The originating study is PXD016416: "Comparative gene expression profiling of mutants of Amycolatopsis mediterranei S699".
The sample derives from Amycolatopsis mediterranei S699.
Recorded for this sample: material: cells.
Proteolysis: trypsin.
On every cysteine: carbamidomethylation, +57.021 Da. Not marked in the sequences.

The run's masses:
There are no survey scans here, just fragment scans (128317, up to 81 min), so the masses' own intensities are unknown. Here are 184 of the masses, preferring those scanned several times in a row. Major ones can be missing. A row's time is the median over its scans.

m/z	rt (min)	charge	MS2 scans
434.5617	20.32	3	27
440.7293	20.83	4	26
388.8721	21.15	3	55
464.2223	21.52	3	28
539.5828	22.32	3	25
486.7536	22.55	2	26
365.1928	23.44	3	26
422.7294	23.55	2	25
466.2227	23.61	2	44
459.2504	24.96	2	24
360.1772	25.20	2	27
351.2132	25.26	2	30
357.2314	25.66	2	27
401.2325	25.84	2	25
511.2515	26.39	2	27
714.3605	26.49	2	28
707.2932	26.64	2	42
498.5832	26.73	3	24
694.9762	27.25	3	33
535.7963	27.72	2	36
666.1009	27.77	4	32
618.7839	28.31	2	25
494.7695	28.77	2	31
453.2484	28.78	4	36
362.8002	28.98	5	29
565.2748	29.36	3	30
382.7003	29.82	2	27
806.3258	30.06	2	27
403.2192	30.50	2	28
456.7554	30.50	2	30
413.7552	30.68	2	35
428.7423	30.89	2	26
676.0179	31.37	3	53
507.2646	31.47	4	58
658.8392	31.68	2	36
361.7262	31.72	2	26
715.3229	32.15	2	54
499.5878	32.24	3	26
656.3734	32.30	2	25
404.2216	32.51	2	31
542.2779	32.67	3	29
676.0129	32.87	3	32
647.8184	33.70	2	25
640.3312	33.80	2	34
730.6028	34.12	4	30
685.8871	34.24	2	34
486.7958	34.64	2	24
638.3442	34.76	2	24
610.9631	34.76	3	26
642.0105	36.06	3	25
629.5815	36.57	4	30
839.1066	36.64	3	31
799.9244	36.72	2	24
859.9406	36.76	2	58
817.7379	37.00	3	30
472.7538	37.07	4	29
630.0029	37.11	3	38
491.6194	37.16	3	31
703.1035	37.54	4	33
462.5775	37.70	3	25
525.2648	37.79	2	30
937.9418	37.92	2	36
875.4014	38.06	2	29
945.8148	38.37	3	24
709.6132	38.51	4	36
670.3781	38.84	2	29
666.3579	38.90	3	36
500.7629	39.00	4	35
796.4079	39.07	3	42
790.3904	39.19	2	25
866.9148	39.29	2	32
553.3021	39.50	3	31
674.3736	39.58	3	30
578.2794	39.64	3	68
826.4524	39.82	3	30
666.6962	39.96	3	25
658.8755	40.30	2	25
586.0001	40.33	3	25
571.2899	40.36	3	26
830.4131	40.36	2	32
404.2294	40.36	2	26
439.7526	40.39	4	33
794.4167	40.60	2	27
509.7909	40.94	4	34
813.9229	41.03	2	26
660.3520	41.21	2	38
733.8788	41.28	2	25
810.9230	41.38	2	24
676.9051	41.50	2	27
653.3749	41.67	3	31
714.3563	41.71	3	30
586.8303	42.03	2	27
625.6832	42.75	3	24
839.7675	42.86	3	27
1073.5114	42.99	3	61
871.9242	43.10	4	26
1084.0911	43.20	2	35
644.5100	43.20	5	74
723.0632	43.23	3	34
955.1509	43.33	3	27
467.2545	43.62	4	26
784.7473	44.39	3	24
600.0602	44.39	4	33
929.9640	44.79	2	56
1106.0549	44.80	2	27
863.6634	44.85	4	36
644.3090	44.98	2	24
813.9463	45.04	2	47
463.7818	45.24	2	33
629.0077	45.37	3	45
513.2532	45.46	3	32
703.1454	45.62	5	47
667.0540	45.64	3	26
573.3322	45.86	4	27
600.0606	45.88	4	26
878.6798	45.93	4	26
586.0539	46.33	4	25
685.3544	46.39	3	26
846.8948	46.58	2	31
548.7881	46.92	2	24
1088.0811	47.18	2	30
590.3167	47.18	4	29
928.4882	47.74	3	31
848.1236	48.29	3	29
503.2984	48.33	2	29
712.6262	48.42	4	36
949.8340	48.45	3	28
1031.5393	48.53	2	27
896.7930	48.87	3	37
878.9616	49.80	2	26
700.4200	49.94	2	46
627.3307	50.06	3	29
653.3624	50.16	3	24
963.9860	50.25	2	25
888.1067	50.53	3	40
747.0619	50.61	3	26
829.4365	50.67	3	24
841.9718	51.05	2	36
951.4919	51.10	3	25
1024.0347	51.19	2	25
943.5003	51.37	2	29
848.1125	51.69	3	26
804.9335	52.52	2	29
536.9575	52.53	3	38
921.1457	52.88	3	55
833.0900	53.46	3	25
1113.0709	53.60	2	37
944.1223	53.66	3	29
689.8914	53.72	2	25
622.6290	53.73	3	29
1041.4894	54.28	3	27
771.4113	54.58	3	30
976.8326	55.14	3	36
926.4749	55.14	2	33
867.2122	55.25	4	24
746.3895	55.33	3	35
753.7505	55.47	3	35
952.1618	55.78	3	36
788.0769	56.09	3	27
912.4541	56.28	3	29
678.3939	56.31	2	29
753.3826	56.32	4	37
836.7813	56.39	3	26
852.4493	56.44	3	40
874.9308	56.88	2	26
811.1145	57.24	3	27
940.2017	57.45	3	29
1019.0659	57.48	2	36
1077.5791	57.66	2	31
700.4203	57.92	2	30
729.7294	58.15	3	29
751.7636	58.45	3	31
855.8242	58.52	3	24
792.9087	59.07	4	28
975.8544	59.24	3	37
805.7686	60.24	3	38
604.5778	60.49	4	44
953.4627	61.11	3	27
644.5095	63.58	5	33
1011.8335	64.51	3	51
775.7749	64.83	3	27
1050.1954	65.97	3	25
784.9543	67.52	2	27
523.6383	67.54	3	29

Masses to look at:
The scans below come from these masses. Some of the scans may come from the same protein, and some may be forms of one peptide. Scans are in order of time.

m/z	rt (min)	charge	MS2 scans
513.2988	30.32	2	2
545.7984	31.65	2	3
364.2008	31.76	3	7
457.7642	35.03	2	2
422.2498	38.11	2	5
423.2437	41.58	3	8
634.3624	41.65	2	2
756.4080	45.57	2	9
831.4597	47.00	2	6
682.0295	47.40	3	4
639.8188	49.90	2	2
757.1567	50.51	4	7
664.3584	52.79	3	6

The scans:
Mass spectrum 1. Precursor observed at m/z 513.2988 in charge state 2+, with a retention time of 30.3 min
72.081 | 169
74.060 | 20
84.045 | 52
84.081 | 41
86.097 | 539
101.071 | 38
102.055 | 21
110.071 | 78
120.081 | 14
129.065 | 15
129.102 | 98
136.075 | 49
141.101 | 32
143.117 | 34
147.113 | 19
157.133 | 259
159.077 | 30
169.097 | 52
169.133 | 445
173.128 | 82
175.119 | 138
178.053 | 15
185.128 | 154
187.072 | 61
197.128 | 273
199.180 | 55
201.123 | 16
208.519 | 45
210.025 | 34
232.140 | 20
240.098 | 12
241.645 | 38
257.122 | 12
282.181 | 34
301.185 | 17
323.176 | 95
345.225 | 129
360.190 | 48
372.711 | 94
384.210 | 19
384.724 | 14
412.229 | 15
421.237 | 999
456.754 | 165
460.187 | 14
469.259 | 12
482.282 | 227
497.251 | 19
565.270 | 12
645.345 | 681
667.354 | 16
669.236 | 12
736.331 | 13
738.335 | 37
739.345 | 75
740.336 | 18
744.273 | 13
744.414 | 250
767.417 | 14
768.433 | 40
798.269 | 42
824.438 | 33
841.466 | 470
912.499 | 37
Match: IAPVYHGIR, 99%
Ions assigned:
ion	m/z
y1	175.119
y3	345.225
y4	482.282
y4++	241.645
y5	645.345
y5++	323.176
y6	744.414
y6++	372.711
y7	841.466
y7++	421.237
y8	912.499
y8++	456.754
b2	185.128
b3	282.181
y7-NH3	824.438
a2	157.133
int. AP-CO	141.101
int. AP	169.097
int. PV-CO	169.133
int. PV	197.128
int. PVY	360.190
int. PVYH	497.251
int. PVYHGI	667.354
immonium V	72.081
immonium L/I	86.097
immonium H	110.071
immonium Y	136.075

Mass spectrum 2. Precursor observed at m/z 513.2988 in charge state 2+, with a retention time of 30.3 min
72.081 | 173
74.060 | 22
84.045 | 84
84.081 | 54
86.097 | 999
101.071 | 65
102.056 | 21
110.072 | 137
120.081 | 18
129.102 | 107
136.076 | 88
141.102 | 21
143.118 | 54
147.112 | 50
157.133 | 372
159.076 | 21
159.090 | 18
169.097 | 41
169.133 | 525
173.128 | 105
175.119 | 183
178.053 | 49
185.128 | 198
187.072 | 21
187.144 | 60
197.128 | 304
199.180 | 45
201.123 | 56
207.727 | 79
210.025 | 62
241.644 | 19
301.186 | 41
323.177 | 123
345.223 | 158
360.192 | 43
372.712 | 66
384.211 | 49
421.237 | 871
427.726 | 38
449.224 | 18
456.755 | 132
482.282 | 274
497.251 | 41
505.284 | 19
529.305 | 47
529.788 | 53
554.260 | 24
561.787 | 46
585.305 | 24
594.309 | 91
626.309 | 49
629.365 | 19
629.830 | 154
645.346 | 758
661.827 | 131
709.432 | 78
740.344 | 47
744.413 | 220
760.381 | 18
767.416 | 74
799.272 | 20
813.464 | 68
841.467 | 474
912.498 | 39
Same precursor as scan 1 and at about the same time. Shared peaks include scan 1's y5, y5++, y6, y6++, y7, y7++, y8 and y8++.
Match: IAPVYHGIR, 99%
Ions assigned:
ion	m/z
y1	175.119
y3	345.223
y4	482.282
y4++	241.644
y5	645.346
y5++	323.177
y6	744.413
y6++	372.712
y7	841.467
y7++	421.237
y8	912.498
y8++	456.755
b2	185.128
a2	157.133
int. AP-CO	141.102
int. AP	169.097
int. PV-CO	169.133
int. PV	197.128
int. PVY	360.192
int. PVYH	497.251
immonium V	72.081
immonium L/I	86.097
immonium H	110.072
immonium Y	136.076

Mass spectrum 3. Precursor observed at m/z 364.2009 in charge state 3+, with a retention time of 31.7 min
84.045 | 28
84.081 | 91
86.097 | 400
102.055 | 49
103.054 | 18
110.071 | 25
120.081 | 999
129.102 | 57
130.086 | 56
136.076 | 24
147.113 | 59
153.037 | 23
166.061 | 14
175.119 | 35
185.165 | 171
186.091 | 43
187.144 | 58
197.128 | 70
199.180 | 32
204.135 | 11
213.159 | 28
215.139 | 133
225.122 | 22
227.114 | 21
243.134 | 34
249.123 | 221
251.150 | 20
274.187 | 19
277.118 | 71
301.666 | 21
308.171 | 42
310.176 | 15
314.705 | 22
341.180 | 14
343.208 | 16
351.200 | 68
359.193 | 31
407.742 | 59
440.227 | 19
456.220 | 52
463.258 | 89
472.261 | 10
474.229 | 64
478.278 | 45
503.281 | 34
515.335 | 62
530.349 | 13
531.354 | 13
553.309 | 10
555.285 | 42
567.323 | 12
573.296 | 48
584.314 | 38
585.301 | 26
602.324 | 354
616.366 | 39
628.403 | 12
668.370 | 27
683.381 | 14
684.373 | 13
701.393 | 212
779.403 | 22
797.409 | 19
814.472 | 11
Match: FELVSRPDK, 99%
Ions assigned:
ion	m/z
y1	147.113
y3	359.193
y5	602.324
y5++	301.666
y6	701.393
y6++	351.200
y7	814.472
y7++	407.742
y8++	472.261
b2	277.118
y1-H2O	129.102
y1-NH3	130.086
y3-H2O	341.180
y5-H2O	584.314
y5-NH3	585.301
y6-H2O	683.381
y6-NH3	684.373
y8-H2O++	463.258
a2	249.123
int. LV-CO	185.165
int. LV	213.159
int. EL-CO	215.139
int. EL-H2O	225.122
int. EL	243.134
int. VSR	343.208
int. SRPD	456.220
immonium E-H2O	84.045
immonium K-NH3	84.081
immonium L/I	86.097
immonium E	102.055
immonium F	120.081

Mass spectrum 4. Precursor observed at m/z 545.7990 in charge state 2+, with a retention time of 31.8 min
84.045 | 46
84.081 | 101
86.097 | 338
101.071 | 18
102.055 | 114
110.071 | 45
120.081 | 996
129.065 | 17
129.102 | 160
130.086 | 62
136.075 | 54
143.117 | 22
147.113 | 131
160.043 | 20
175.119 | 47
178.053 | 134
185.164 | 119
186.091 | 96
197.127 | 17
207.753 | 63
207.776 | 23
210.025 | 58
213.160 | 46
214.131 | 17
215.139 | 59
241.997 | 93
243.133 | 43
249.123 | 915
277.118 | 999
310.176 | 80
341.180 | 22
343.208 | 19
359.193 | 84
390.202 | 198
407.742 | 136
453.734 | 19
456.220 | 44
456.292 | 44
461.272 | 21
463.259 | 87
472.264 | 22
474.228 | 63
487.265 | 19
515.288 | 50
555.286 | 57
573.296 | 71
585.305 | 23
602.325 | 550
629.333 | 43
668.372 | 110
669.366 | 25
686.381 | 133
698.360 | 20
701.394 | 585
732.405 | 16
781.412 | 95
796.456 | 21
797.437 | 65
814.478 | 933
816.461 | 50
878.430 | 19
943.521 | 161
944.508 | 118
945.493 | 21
Same neutral mass as scan 3, in a different charge state and at about the same time. Shared peaks include that scan's b2, y1, y3, y5, y6, y7, y7++ and y8++.
Match: FELVSRPDK, 99%
Ions assigned:
ion	m/z
y1	147.113
y3	359.193
y4	515.288
y5	602.325
y6	701.394
y7	814.478
y7++	407.742
y8	943.521
y8++	472.264
b2	277.118
b3	390.202
b6	732.405
y1-H2O	129.102
y1-NH3	130.086
y3-H2O	341.180
y5-NH3	585.305
y8-H2O++	463.259
a2	249.123
int. LV-CO	185.164
int. LV	213.160
int. EL-CO	215.139
int. EL	243.133
int. VSR	343.208
int. SRPD	456.220
int. LVSR	456.292
immonium E-H2O	84.045
immonium K-NH3	84.081
immonium L/I	86.097
immonium E	102.055
immonium F	120.081

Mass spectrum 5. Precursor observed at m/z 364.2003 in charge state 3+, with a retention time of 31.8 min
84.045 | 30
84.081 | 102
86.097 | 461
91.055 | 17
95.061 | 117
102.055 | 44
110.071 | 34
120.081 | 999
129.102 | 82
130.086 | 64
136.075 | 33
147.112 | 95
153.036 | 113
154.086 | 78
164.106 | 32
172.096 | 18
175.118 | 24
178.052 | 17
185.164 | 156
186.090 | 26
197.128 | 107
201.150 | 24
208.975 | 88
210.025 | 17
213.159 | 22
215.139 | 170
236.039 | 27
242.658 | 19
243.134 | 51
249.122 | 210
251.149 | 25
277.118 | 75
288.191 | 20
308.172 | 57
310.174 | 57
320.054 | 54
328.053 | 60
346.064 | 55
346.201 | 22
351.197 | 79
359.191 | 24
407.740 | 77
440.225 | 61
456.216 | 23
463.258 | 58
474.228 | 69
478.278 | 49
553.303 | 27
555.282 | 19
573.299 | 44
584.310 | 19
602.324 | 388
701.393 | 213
The same precursor as scan 3 and at about the same time. Recurring here: that scan's b2, y1, y3, y5, y6, y6++ and y7++.
Match: FELVSRPDK, 98%
Ions assigned:
ion	m/z
y1	147.112
y3	359.191
y5	602.324
y6	701.393
y6++	351.197
y7++	407.740
b2	277.118
y1-H2O	129.102
y1-NH3	130.086
y5-H2O	584.310
y8-H2O++	463.258
a2	249.122
int. LV-CO	185.164
int. LV	213.159
int. EL-CO	215.139
int. EL	243.134
int. SRPD	456.216
immonium E-H2O	84.045
immonium K-NH3	84.081
immonium L/I	86.097
immonium E	102.055
immonium F	120.081

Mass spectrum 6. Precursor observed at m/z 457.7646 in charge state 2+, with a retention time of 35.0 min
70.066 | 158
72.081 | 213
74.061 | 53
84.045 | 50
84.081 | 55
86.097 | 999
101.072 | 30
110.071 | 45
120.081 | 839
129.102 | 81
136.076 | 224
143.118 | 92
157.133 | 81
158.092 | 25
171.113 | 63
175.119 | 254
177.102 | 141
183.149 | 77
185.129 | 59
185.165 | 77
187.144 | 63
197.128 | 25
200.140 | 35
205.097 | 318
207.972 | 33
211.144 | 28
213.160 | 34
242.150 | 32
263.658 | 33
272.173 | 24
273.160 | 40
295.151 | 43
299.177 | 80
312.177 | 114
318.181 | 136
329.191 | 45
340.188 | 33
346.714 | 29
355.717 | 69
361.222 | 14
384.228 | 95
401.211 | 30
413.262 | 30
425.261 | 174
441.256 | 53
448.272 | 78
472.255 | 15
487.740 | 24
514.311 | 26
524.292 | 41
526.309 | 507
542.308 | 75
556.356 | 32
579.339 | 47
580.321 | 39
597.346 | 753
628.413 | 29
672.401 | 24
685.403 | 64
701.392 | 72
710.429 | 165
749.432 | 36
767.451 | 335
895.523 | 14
Match: FGLATLHR, 99%
Ions assigned:
ion	m/z
y1	175.119
y2	312.177
y3	425.261
y4	526.309
y4++	263.658
y5	597.346
y5++	299.177
y6	710.429
y6++	355.717
y7	767.451
y7++	384.228
b2	205.097
b3	318.181
y1-NH3	158.092
y2-NH3	295.151
y5-H2O	579.339
y5-NH3	580.321
y6-H2O++	346.714
b5-H2O	472.255
a2	177.102
int. GL-CO	143.118
int. LA-CO	157.133
int. GL	171.113
int. LA	185.129
int. GLA	242.150
immonium T	74.061
immonium L/I	86.097
immonium H	110.071
immonium F	120.081
Likely also present: RVGGATYQVPIEVKPGR, charge 4, m/z 457.51; its peaks: y3 329.191, b5 441.256, b6 542.308, y5 556.356, y6 685.403

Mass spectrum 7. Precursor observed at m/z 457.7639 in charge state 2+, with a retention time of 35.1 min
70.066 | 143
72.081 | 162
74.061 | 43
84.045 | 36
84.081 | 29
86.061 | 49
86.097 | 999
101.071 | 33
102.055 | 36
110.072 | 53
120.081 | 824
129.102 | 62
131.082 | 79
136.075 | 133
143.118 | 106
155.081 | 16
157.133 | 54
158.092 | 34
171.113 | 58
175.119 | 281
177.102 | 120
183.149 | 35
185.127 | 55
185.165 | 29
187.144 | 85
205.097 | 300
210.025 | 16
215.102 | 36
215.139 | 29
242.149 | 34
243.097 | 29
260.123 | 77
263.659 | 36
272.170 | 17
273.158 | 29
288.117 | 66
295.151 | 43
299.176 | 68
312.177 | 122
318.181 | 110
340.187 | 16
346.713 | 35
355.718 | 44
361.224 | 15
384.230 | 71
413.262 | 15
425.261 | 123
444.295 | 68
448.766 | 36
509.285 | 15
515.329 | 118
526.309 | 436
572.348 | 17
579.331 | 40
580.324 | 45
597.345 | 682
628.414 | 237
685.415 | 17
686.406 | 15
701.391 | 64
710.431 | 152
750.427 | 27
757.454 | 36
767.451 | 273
Same precursor as scan 6 and at about the same time. Shared peaks include that scan's y4, y4++, y5, y5++, y6, y6++, y7 and y7++.
Match: FGLATLHR, 99%
Ions assigned:
ion	m/z
y1	175.119
y2	312.177
y3	425.261
y4	526.309
y4++	263.659
y5	597.345
y5++	299.176
y6	710.431
y6++	355.718
y7	767.451
y7++	384.230
b2	205.097
b3	318.181
y1-NH3	158.092
y2-NH3	295.151
y4-NH3	509.285
y5-H2O	579.331
y5-NH3	580.324
y6-H2O++	346.713
y7-NH3	750.427
a2	177.102
int. GL-CO	143.118
int. LA-CO	157.133
int. GL	171.113
int. LA	185.127
int. TL-CO	187.144
int. TL	215.139
int. GLA	242.149
immonium T	74.061
immonium L/I	86.097
immonium H	110.072
immonium F	120.081

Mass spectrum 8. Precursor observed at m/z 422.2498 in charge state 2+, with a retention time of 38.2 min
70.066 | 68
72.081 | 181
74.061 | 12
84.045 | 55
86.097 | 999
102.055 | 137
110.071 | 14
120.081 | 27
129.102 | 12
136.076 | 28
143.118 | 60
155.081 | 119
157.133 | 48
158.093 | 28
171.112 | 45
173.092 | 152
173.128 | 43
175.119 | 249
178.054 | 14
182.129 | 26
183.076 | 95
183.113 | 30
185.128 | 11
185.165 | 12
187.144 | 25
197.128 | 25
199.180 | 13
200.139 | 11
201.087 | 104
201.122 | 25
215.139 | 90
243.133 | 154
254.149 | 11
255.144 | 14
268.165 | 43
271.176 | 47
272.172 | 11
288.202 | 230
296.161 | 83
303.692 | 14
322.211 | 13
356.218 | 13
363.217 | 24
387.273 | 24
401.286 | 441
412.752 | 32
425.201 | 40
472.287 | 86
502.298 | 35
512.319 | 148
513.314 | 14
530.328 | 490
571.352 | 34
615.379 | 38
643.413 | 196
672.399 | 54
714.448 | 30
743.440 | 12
Match: EALEILR, 50% / EALELLR, 50%
These differ only by I and L, which have the same mass.
Ions assigned, assuming the first:
ion	m/z
y1	175.119
y2	288.202
y3	401.286
y4	530.328
y5	643.413
y5++	322.211
y6	714.448
b2	201.087
y1-NH3	158.093
y2-NH3	271.176
y4-H2O	512.319
b2-H2O	183.076
b3-H2O	296.161
b4-H2O	425.201
a1	102.055
a2	173.092
int. AL-CO	157.133
int. AL	185.128
int. LE-CO	215.139
int. LE	243.133
int. LEI	356.218
immonium E-H2O	84.045
immonium L/I	86.097

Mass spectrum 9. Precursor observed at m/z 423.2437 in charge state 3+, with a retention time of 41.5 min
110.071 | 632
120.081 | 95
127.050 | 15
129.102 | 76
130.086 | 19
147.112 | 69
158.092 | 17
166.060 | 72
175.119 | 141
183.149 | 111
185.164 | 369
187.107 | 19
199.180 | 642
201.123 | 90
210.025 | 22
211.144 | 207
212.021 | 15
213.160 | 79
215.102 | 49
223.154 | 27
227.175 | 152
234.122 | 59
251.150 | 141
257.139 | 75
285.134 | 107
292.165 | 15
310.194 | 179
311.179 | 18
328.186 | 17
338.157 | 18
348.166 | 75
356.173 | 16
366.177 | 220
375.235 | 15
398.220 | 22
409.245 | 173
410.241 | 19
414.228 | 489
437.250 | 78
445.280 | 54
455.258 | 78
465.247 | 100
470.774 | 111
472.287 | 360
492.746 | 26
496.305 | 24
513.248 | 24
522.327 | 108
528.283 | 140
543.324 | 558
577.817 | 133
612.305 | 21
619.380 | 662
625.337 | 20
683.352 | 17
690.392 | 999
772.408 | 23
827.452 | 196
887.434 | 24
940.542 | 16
Match: IVDIHFAPSIR, 99%
Ions assigned:
ion	m/z
y1	175.119
y3	375.235
y4	472.287
y5	543.324
y6	690.392
y7	827.452
y7++	414.228
y8	940.542
y8++	470.774
y9++	528.283
y10++	577.817
b2	213.160
b3	328.186
y1-NH3	158.092
y4-NH3	455.258
a2	185.164
int. VD-CO	187.107
int. SI	201.123
int. VD	215.102
int. IH-CO	223.154
int. IH	251.150
int. HF-CO	257.139
int. HF	285.134
int. HFA	356.173
int. DIH	366.177
int. IHF	398.220
int. VDIH	465.247
int. DIHF	513.248
immonium H	110.071
immonium F	120.081

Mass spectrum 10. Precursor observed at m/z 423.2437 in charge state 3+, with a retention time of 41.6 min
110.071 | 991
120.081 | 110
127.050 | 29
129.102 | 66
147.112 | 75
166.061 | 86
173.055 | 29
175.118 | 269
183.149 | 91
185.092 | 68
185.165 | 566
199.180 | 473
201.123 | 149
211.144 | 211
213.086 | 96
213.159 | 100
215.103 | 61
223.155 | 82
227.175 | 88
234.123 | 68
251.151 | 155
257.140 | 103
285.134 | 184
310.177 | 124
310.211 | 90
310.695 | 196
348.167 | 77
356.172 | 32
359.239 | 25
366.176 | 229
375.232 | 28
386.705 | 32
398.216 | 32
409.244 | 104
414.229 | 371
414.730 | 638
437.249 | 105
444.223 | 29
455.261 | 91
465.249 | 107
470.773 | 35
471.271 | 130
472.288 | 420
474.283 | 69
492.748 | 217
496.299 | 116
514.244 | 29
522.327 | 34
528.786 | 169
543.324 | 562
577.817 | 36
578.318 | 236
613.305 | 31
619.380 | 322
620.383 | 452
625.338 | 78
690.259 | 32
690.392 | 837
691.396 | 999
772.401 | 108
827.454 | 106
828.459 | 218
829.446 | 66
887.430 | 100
The same precursor as scan 9 and at about the same time. Recurring here: scan 9's y3, y4, y5, y6, y7, y7++, y8++ and y10++.
Match: IVDIHFAPSIR, 99%
Ions assigned:
ion	m/z
y1	175.118
y3	375.232
y4	472.288
y5	543.324
y6	690.392
y7	827.454
y7++	414.229
y8++	470.773
y10++	577.817
b2	213.159
y4-NH3	455.261
b3-H2O	310.177
a2	185.165
int. PS	185.092
int. SI	201.123
int. VD	215.103
int. IH-CO	223.155
int. IH	251.151
int. HF-CO	257.140
int. HF	285.134
int. HFA	356.172
int. DIH	366.176
int. IHF	398.216
immonium H	110.071
immonium F	120.081

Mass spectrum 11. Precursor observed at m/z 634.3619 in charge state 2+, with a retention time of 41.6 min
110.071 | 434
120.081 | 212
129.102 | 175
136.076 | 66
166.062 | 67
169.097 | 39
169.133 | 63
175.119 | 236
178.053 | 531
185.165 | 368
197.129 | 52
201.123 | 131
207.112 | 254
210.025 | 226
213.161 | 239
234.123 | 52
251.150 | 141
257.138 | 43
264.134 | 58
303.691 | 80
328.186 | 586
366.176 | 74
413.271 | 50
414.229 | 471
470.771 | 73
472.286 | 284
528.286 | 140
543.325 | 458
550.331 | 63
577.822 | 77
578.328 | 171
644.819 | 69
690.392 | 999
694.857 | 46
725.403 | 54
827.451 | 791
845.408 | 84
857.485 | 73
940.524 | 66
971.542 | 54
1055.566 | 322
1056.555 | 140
Same neutral mass as scan 9, in a different charge state and at about the same time. The peaks in common include that scan's y4, y5, y6, y7, y7++, y8++, y9++ and y10++.
Match: IVDIHFAPSIR, 99%
Ions assigned:
ion	m/z
y1	175.119
y4	472.286
y5	543.325
y6	690.392
y7	827.451
y7++	414.229
y8++	470.771
y9	1055.566
y9++	528.286
y10++	577.822
b2	213.161
b3	328.186
b5	578.328
b6	725.403
a2	185.165
a5	550.331
int. AP	169.097
int. SI	201.123
int. IH	251.150
int. DIH	366.176
immonium H	110.071
immonium F	120.081

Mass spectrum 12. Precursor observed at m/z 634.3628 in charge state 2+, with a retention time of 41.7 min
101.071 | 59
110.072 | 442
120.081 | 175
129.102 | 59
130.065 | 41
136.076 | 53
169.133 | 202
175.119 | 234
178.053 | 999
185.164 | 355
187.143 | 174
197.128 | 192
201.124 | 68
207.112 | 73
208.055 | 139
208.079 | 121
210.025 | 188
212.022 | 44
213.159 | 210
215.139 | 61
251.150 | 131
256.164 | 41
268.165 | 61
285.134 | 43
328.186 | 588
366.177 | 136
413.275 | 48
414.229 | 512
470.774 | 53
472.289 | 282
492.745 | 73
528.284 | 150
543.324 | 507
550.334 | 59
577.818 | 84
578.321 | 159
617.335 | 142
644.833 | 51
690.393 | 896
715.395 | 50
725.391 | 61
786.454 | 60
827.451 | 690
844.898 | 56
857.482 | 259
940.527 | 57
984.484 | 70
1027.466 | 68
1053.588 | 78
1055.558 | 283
Same neutral mass as scan 9, at another charge and at about the same time. Recurring here: scan 9's y5, y6, y7, y7++, y8, y8++, y9++ and y10++.
Match: IVDIHFAPSIR, 99%
Ions assigned:
ion	m/z
y1	175.119
y4	472.289
y5	543.324
y6	690.393
y7	827.451
y7++	414.229
y8	940.527
y8++	470.774
y9	1055.558
y9++	528.284
y10++	577.818
b2	213.159
b3	328.186
b6	725.391
a2	185.164
int. SI	201.124
int. IH	251.150
int. HF	285.134
int. DIH	366.177
immonium H	110.072
immonium F	120.081

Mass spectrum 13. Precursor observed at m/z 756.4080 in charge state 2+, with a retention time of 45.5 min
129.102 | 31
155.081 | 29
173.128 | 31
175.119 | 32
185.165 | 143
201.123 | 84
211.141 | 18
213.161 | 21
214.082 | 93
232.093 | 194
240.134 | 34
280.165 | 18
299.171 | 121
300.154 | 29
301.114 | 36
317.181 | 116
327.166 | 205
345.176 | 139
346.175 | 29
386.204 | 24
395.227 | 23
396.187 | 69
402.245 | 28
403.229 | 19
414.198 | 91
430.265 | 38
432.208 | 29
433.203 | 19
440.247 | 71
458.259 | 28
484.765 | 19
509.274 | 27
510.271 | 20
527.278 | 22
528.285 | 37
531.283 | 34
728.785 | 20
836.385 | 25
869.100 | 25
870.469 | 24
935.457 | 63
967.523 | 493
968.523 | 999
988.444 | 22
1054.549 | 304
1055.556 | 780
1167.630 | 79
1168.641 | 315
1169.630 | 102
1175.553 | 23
Match: SGSILSPLPEELNR, 99%
Ions assigned:
ion	m/z
y1	175.119
y3	402.245
y4	531.283
y7	870.469
y8	967.523
y9	1054.549
y10	1167.630
b3	232.093
b4	345.176
b5	458.259
b3-H2O	214.082
b4-H2O	327.166
b5-H2O	440.247
b6-H2O	527.278
a4	317.181
a5	430.265
int. SPLP	395.227

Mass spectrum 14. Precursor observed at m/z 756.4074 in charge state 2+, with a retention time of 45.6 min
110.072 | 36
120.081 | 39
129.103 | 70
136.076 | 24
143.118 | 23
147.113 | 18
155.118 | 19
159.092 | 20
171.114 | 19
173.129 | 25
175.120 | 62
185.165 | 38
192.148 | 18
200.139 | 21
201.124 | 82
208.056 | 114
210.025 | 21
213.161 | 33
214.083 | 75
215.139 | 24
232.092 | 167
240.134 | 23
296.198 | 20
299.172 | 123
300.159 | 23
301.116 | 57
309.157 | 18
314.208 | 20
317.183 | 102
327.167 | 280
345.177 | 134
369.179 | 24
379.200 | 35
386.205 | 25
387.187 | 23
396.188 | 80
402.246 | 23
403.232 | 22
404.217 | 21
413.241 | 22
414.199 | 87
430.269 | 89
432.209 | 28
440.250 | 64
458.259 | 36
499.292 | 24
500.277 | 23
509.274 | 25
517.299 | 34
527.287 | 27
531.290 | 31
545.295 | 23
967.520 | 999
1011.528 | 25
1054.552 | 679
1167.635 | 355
The same precursor as scan 13 and at about the same time. Recurring here: scan 13's b4, b5, y1, y3, y4, y8, y9 and y10.
Match: SGSILSPLPEELNR, 99%
Ions assigned:
ion	m/z
y1	175.120
y3	402.246
y4	531.290
y8	967.520
y9	1054.552
y10	1167.635
b3	232.092
b4	345.177
b5	458.259
b6	545.295
b3-H2O	214.083
b4-H2O	327.167
b5-H2O	440.250
b6-H2O	527.287
a4	317.183
a5	430.269
a6	517.299
int. SI-CO	173.129
int. SI	201.124
int. SIL-H2O	296.198
int. SIL	314.208

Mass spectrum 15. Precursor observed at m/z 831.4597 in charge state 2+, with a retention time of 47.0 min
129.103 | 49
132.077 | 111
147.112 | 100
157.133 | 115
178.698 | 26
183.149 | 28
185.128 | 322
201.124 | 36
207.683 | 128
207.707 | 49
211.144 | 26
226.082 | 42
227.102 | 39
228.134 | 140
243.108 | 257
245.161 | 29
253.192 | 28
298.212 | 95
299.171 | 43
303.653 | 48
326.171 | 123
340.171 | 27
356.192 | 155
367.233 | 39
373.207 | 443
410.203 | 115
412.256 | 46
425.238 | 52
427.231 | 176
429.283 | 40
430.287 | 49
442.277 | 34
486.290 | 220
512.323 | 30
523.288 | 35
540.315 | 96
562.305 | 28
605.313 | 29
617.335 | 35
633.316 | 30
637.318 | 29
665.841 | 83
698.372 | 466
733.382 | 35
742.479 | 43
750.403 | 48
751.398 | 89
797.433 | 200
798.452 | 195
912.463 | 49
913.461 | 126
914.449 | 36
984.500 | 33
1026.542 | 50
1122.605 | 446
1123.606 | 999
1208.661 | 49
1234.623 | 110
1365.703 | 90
Match: LAINQPLDVPDLPEK, 99%
Ions assigned:
ion	m/z
y1	147.112
y3	373.207
y4	486.290
y6	698.372
y7	797.433
y8	912.463
y10	1122.605
b2	185.128
b3	298.212
b4	412.256
b5	540.315
y1-H2O	129.103
b5-NH3	523.288
a2	157.133
int. AIN	299.171
int. PLD	326.171
int. INQ	356.192
int. PLDV	425.238
int. AINQ	427.231
int. PLDVPD	637.318

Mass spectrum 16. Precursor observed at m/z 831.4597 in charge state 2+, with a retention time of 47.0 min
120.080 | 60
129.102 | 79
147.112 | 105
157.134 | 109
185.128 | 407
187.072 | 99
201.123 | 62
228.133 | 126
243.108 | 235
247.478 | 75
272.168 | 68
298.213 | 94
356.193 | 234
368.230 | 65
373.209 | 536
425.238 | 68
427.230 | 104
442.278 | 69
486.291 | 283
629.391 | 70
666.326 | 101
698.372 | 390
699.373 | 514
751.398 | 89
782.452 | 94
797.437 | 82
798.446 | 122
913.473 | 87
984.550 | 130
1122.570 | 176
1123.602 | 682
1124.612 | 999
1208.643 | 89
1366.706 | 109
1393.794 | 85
The same precursor as scan 15 and at about the same time. Shared peaks include scan 15's b2, b3, y1, y3, y4, y6 and y7.
Match: LAINQPLDVPDLPEK, 99%
Ions assigned:
ion	m/z
y1	147.112
y3	373.209
y4	486.291
y6	698.372
y7	797.437
b2	185.128
b3	298.213
y1-H2O	129.102
a2	157.134
int. INQ	356.193
int. PLDV	425.238
int. AINQ	427.230

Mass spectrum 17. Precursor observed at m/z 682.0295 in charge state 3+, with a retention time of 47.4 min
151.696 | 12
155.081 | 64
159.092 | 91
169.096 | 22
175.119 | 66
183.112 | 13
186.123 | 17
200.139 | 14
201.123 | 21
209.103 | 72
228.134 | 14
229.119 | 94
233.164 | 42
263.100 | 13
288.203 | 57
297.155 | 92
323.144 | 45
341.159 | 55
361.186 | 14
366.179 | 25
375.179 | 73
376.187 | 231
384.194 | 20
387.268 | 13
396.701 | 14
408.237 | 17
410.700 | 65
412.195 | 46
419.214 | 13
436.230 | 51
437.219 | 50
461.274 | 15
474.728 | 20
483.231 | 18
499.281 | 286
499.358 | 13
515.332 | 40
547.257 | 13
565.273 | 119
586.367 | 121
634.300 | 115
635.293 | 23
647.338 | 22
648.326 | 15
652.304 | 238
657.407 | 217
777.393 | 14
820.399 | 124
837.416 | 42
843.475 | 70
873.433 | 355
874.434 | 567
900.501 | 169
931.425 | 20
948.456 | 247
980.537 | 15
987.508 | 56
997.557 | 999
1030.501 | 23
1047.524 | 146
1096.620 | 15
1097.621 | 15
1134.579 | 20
Match: AHNLESPAQVPGWAAQVLR, 99%
Ions assigned:
ion	m/z
y1	175.119
y2	288.203
y3	387.268
y4	515.332
y5	586.367
y6	657.407
y7	843.475
y8	900.501
y9	997.557
y9++	499.281
y10	1096.620
b2	209.103
b3	323.144
b4	436.230
b5	565.273
b6	652.304
b7++	375.179
b8	820.399
b8++	410.700
b9	948.456
b9++	474.728
b10	1047.524
y9-NH3	980.537
b5-H2O	547.257
b6-H2O	634.300
b7-H2O++	366.179
b9-NH3	931.425
b10-NH3	1030.501
a4	408.237
int. PG	155.081
int. PA	169.096
int. NL-CO	200.139
int. NL	228.134
int. PAQ	297.155
int. PGW	341.159
int. PGWA	412.195
int. PGWAA	483.231
immonium W	159.092
y10 isotope	1097.621

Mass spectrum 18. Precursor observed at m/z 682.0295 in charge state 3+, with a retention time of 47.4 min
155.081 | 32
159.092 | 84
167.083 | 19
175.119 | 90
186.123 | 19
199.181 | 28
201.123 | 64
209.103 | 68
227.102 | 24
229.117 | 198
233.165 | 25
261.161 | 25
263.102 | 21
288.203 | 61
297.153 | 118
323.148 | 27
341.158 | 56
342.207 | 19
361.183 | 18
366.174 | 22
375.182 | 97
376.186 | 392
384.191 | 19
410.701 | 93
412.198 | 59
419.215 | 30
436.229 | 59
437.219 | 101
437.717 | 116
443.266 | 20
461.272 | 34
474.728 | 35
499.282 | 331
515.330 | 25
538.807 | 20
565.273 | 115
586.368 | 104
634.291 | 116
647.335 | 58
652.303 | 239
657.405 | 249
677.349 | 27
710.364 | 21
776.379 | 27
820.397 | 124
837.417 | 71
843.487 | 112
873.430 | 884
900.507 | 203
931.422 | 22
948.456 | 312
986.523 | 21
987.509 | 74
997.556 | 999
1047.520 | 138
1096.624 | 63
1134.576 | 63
The same precursor as scan 17 and at about the same time. The peaks in common include scan 17's y4, y5, y6, y7, y8, y9, y9++ and y10.
Match: AHNLESPAQVPGWAAQVLR, 99%
Ions assigned:
ion	m/z
y1	175.119
y2	288.203
y4	515.330
y5	586.368
y6	657.405
y7	843.487
y8	900.507
y9	997.556
y9++	499.282
y10	1096.624
b2	209.103
b3	323.148
b4	436.229
b5	565.273
b6	652.303
b7++	375.182
b8	820.397
b8++	410.701
b9	948.456
b9++	474.728
b10	1047.520
b6-H2O	634.291
b7-H2O++	366.174
b9-NH3	931.422
int. PG	155.081
int. PGW	341.158
int. PGWA	412.198
immonium W	159.092
Likely also present: LDFLPETEEIR, charge 2, m/z 681.35; its peaks: b2 229.117, b3 376.186, y5 647.335, y6 776.379, y7 873.430

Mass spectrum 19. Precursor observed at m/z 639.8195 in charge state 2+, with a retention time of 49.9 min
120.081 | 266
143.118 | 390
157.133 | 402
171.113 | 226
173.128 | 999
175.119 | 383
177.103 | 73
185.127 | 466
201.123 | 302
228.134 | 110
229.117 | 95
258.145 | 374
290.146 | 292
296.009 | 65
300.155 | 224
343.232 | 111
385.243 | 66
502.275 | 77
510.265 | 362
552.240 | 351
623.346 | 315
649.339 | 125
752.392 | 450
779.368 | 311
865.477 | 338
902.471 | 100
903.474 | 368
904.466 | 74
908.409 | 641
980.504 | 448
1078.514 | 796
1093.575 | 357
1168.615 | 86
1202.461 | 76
Match: SLGIENIFDDR, 99%
Ions assigned:
ion	m/z
y1	175.119
y2	290.146
y4	552.240
y6	779.368
y7	908.409
y9	1078.514
b2	201.123
b3	258.145
a2	173.128
int. LG-CO	143.118
int. LG	171.113
int. NI	228.134
int. GIE	300.155
immonium F	120.081
Likely also present: LALDLEIATYR, charge 2, m/z 639.36; its peaks: b2 185.127, y4 510.265, y5 623.346, y6 752.392, y7 865.477, y8 980.504

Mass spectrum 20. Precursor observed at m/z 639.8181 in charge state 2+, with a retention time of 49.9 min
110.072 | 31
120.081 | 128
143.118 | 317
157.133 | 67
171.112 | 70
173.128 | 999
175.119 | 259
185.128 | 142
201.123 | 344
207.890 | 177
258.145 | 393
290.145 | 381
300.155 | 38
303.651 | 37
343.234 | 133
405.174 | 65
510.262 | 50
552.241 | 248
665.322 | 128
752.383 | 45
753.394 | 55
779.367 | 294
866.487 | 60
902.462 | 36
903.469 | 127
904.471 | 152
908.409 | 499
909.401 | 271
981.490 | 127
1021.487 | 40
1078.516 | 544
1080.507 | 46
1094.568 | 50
Same precursor as scan 19 and at about the same time. Recurring here: scan 19's b2, b3, y1, y2, y4, y6, y7 and y9.
Match: SLGIENIFDDR, 99%
Ions assigned:
ion	m/z
y1	175.119
y2	290.145
y3	405.174
y4	552.241
y5	665.322
y6	779.367
y7	908.409
y8	1021.487
y9	1078.516
b2	201.123
b3	258.145
a2	173.128
int. LG-CO	143.118
int. LG	171.112
int. GIE	300.155
immonium F	120.081

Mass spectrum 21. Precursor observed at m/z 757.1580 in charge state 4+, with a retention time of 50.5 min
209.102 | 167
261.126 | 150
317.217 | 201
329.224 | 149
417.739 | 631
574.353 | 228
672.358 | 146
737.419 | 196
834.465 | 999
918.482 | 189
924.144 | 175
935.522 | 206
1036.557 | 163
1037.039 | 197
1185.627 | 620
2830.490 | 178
Match: AALTEDGRPPLVLVHGDTFTTPYGSLIGK, 90%
Ions assigned:
ion	m/z
y3	317.217
y6	574.353
y7	737.419
y8	834.465
y8++	417.739
y9	935.522
y10	1036.557
y26+++	924.144
y9-NH3	918.482
b20-H2O++	1037.039

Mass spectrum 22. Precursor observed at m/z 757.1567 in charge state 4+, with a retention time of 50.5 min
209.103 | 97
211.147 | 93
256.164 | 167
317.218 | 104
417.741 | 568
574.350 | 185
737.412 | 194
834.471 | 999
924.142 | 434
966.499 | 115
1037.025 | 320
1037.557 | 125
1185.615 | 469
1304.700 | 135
The same precursor as scan 21 and at about the same time. The peaks in common include that scan's y3, y6, y7, y8, y8++ and y26+++.
Match: AALTEDGRPPLVLVHGDTFTTPYGSLIGK, 60% / another sequence or form, 40%
Ions assigned:
ion	m/z
y3	317.218
y6	574.350
y7	737.412
y8	834.471
y8++	417.741
y26+++	924.142
b3	256.164
b20-H2O++	1037.025

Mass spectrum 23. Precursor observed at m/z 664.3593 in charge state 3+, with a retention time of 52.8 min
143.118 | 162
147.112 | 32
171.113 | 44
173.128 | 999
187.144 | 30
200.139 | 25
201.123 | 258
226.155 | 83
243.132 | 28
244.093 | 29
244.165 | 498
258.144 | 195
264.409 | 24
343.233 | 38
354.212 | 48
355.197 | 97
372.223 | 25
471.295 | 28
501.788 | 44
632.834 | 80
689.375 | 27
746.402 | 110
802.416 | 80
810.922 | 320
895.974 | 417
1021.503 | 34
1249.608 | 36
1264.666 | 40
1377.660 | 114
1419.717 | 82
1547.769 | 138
Compared with scan 19, the neutral mass is about 712.43 Da heavier. Recurring here: that scan's b2 and b3. Moved by the same mass: that scan's y4 to 1264.666 (y10 here).
Match: SLGIENIFDDRFIVQPK, 99%
Ions assigned:
ion	m/z
y1	147.112
y2	244.165
y3	372.223
y4	471.295
y8++	501.788
y10	1264.666
y10++	632.834
y11++	689.375
y12++	746.402
y13++	810.922
y15++	895.974
b2	201.123
b3	258.144
y2-H2O	226.155
y3-H2O	354.212
y3-NH3	355.197
y13-NH3++	802.416
a2	173.128
int. LG-CO	143.118
int. LG	171.113
int. IE	243.132
int. EN	244.093

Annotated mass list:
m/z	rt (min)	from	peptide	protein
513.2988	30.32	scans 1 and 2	IAPVYHGIR	UDP-N-acetylglucosamine 2-epimerase (A0A9R0UE48)
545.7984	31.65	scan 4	FELVSRPDK	UDP-N-acetylglucosamine 2-epimerase (A0A9R0UE48)
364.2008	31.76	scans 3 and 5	FELVSRPDK	UDP-N-acetylglucosamine 2-epimerase (A0A9R0UE48)
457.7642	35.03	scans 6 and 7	FGLATLHR	UDP-N-acetylglucosamine 2-epimerase (A0A9R0UE48)
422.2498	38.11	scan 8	EALEILR (I or L uncertain)	UDP-N-acetylglucosamine 2-epimerase (A0A9R0UE48)
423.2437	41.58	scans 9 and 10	IVDIHFAPSIR	UDP-N-acetylglucosamine 2-epimerase (A0A9R0UE48)
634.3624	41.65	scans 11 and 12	IVDIHFAPSIR	UDP-N-acetylglucosamine 2-epimerase (A0A9R0UE48)
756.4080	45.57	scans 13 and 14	SGSILSPLPEELNR	UDP-N-acetylglucosamine 2-epimerase (A0A9R0UE48)
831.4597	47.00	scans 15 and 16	LAINQPLDVPDLPEK	UDP-N-acetylglucosamine 2-epimerase (A0A9R0UE48)
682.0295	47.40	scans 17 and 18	AHNLESPAQVPGWAAQVLR	UDP-N-acetylglucosamine 2-epimerase (A0A9R0UE48)
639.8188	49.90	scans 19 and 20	SLGIENIFDDR	UDP-N-acetylglucosamine 2-epimerase (A0A9R0UE48)
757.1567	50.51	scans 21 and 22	AALTEDGRPPLVLVHGDTFTTPYGSLIGK	UDP-N-acetylglucosamine 2-epimerase (A0A9R0UE48)
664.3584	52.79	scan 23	SLGIENIFDDRFIVQPK	UDP-N-acetylglucosamine 2-epimerase (A0A9R0UE48)

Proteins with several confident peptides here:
- Scans 1, 2, 3, 4, 5, 6, 7, 8, 9, 10, 11, 12, 13, 14, 15, 16, 17, 18, 19, 20, 21 and 23: 11 peptides of UDP-N-acetylglucosamine 2-epimerase (RAM_45705, A0A9R0UE48). These scans cover residues 19-27, 67-85, 96-124, 140-153, 159-169, 195-226, 229-235 and 257-273 of its 369 residues. Scan 22 may belong here too.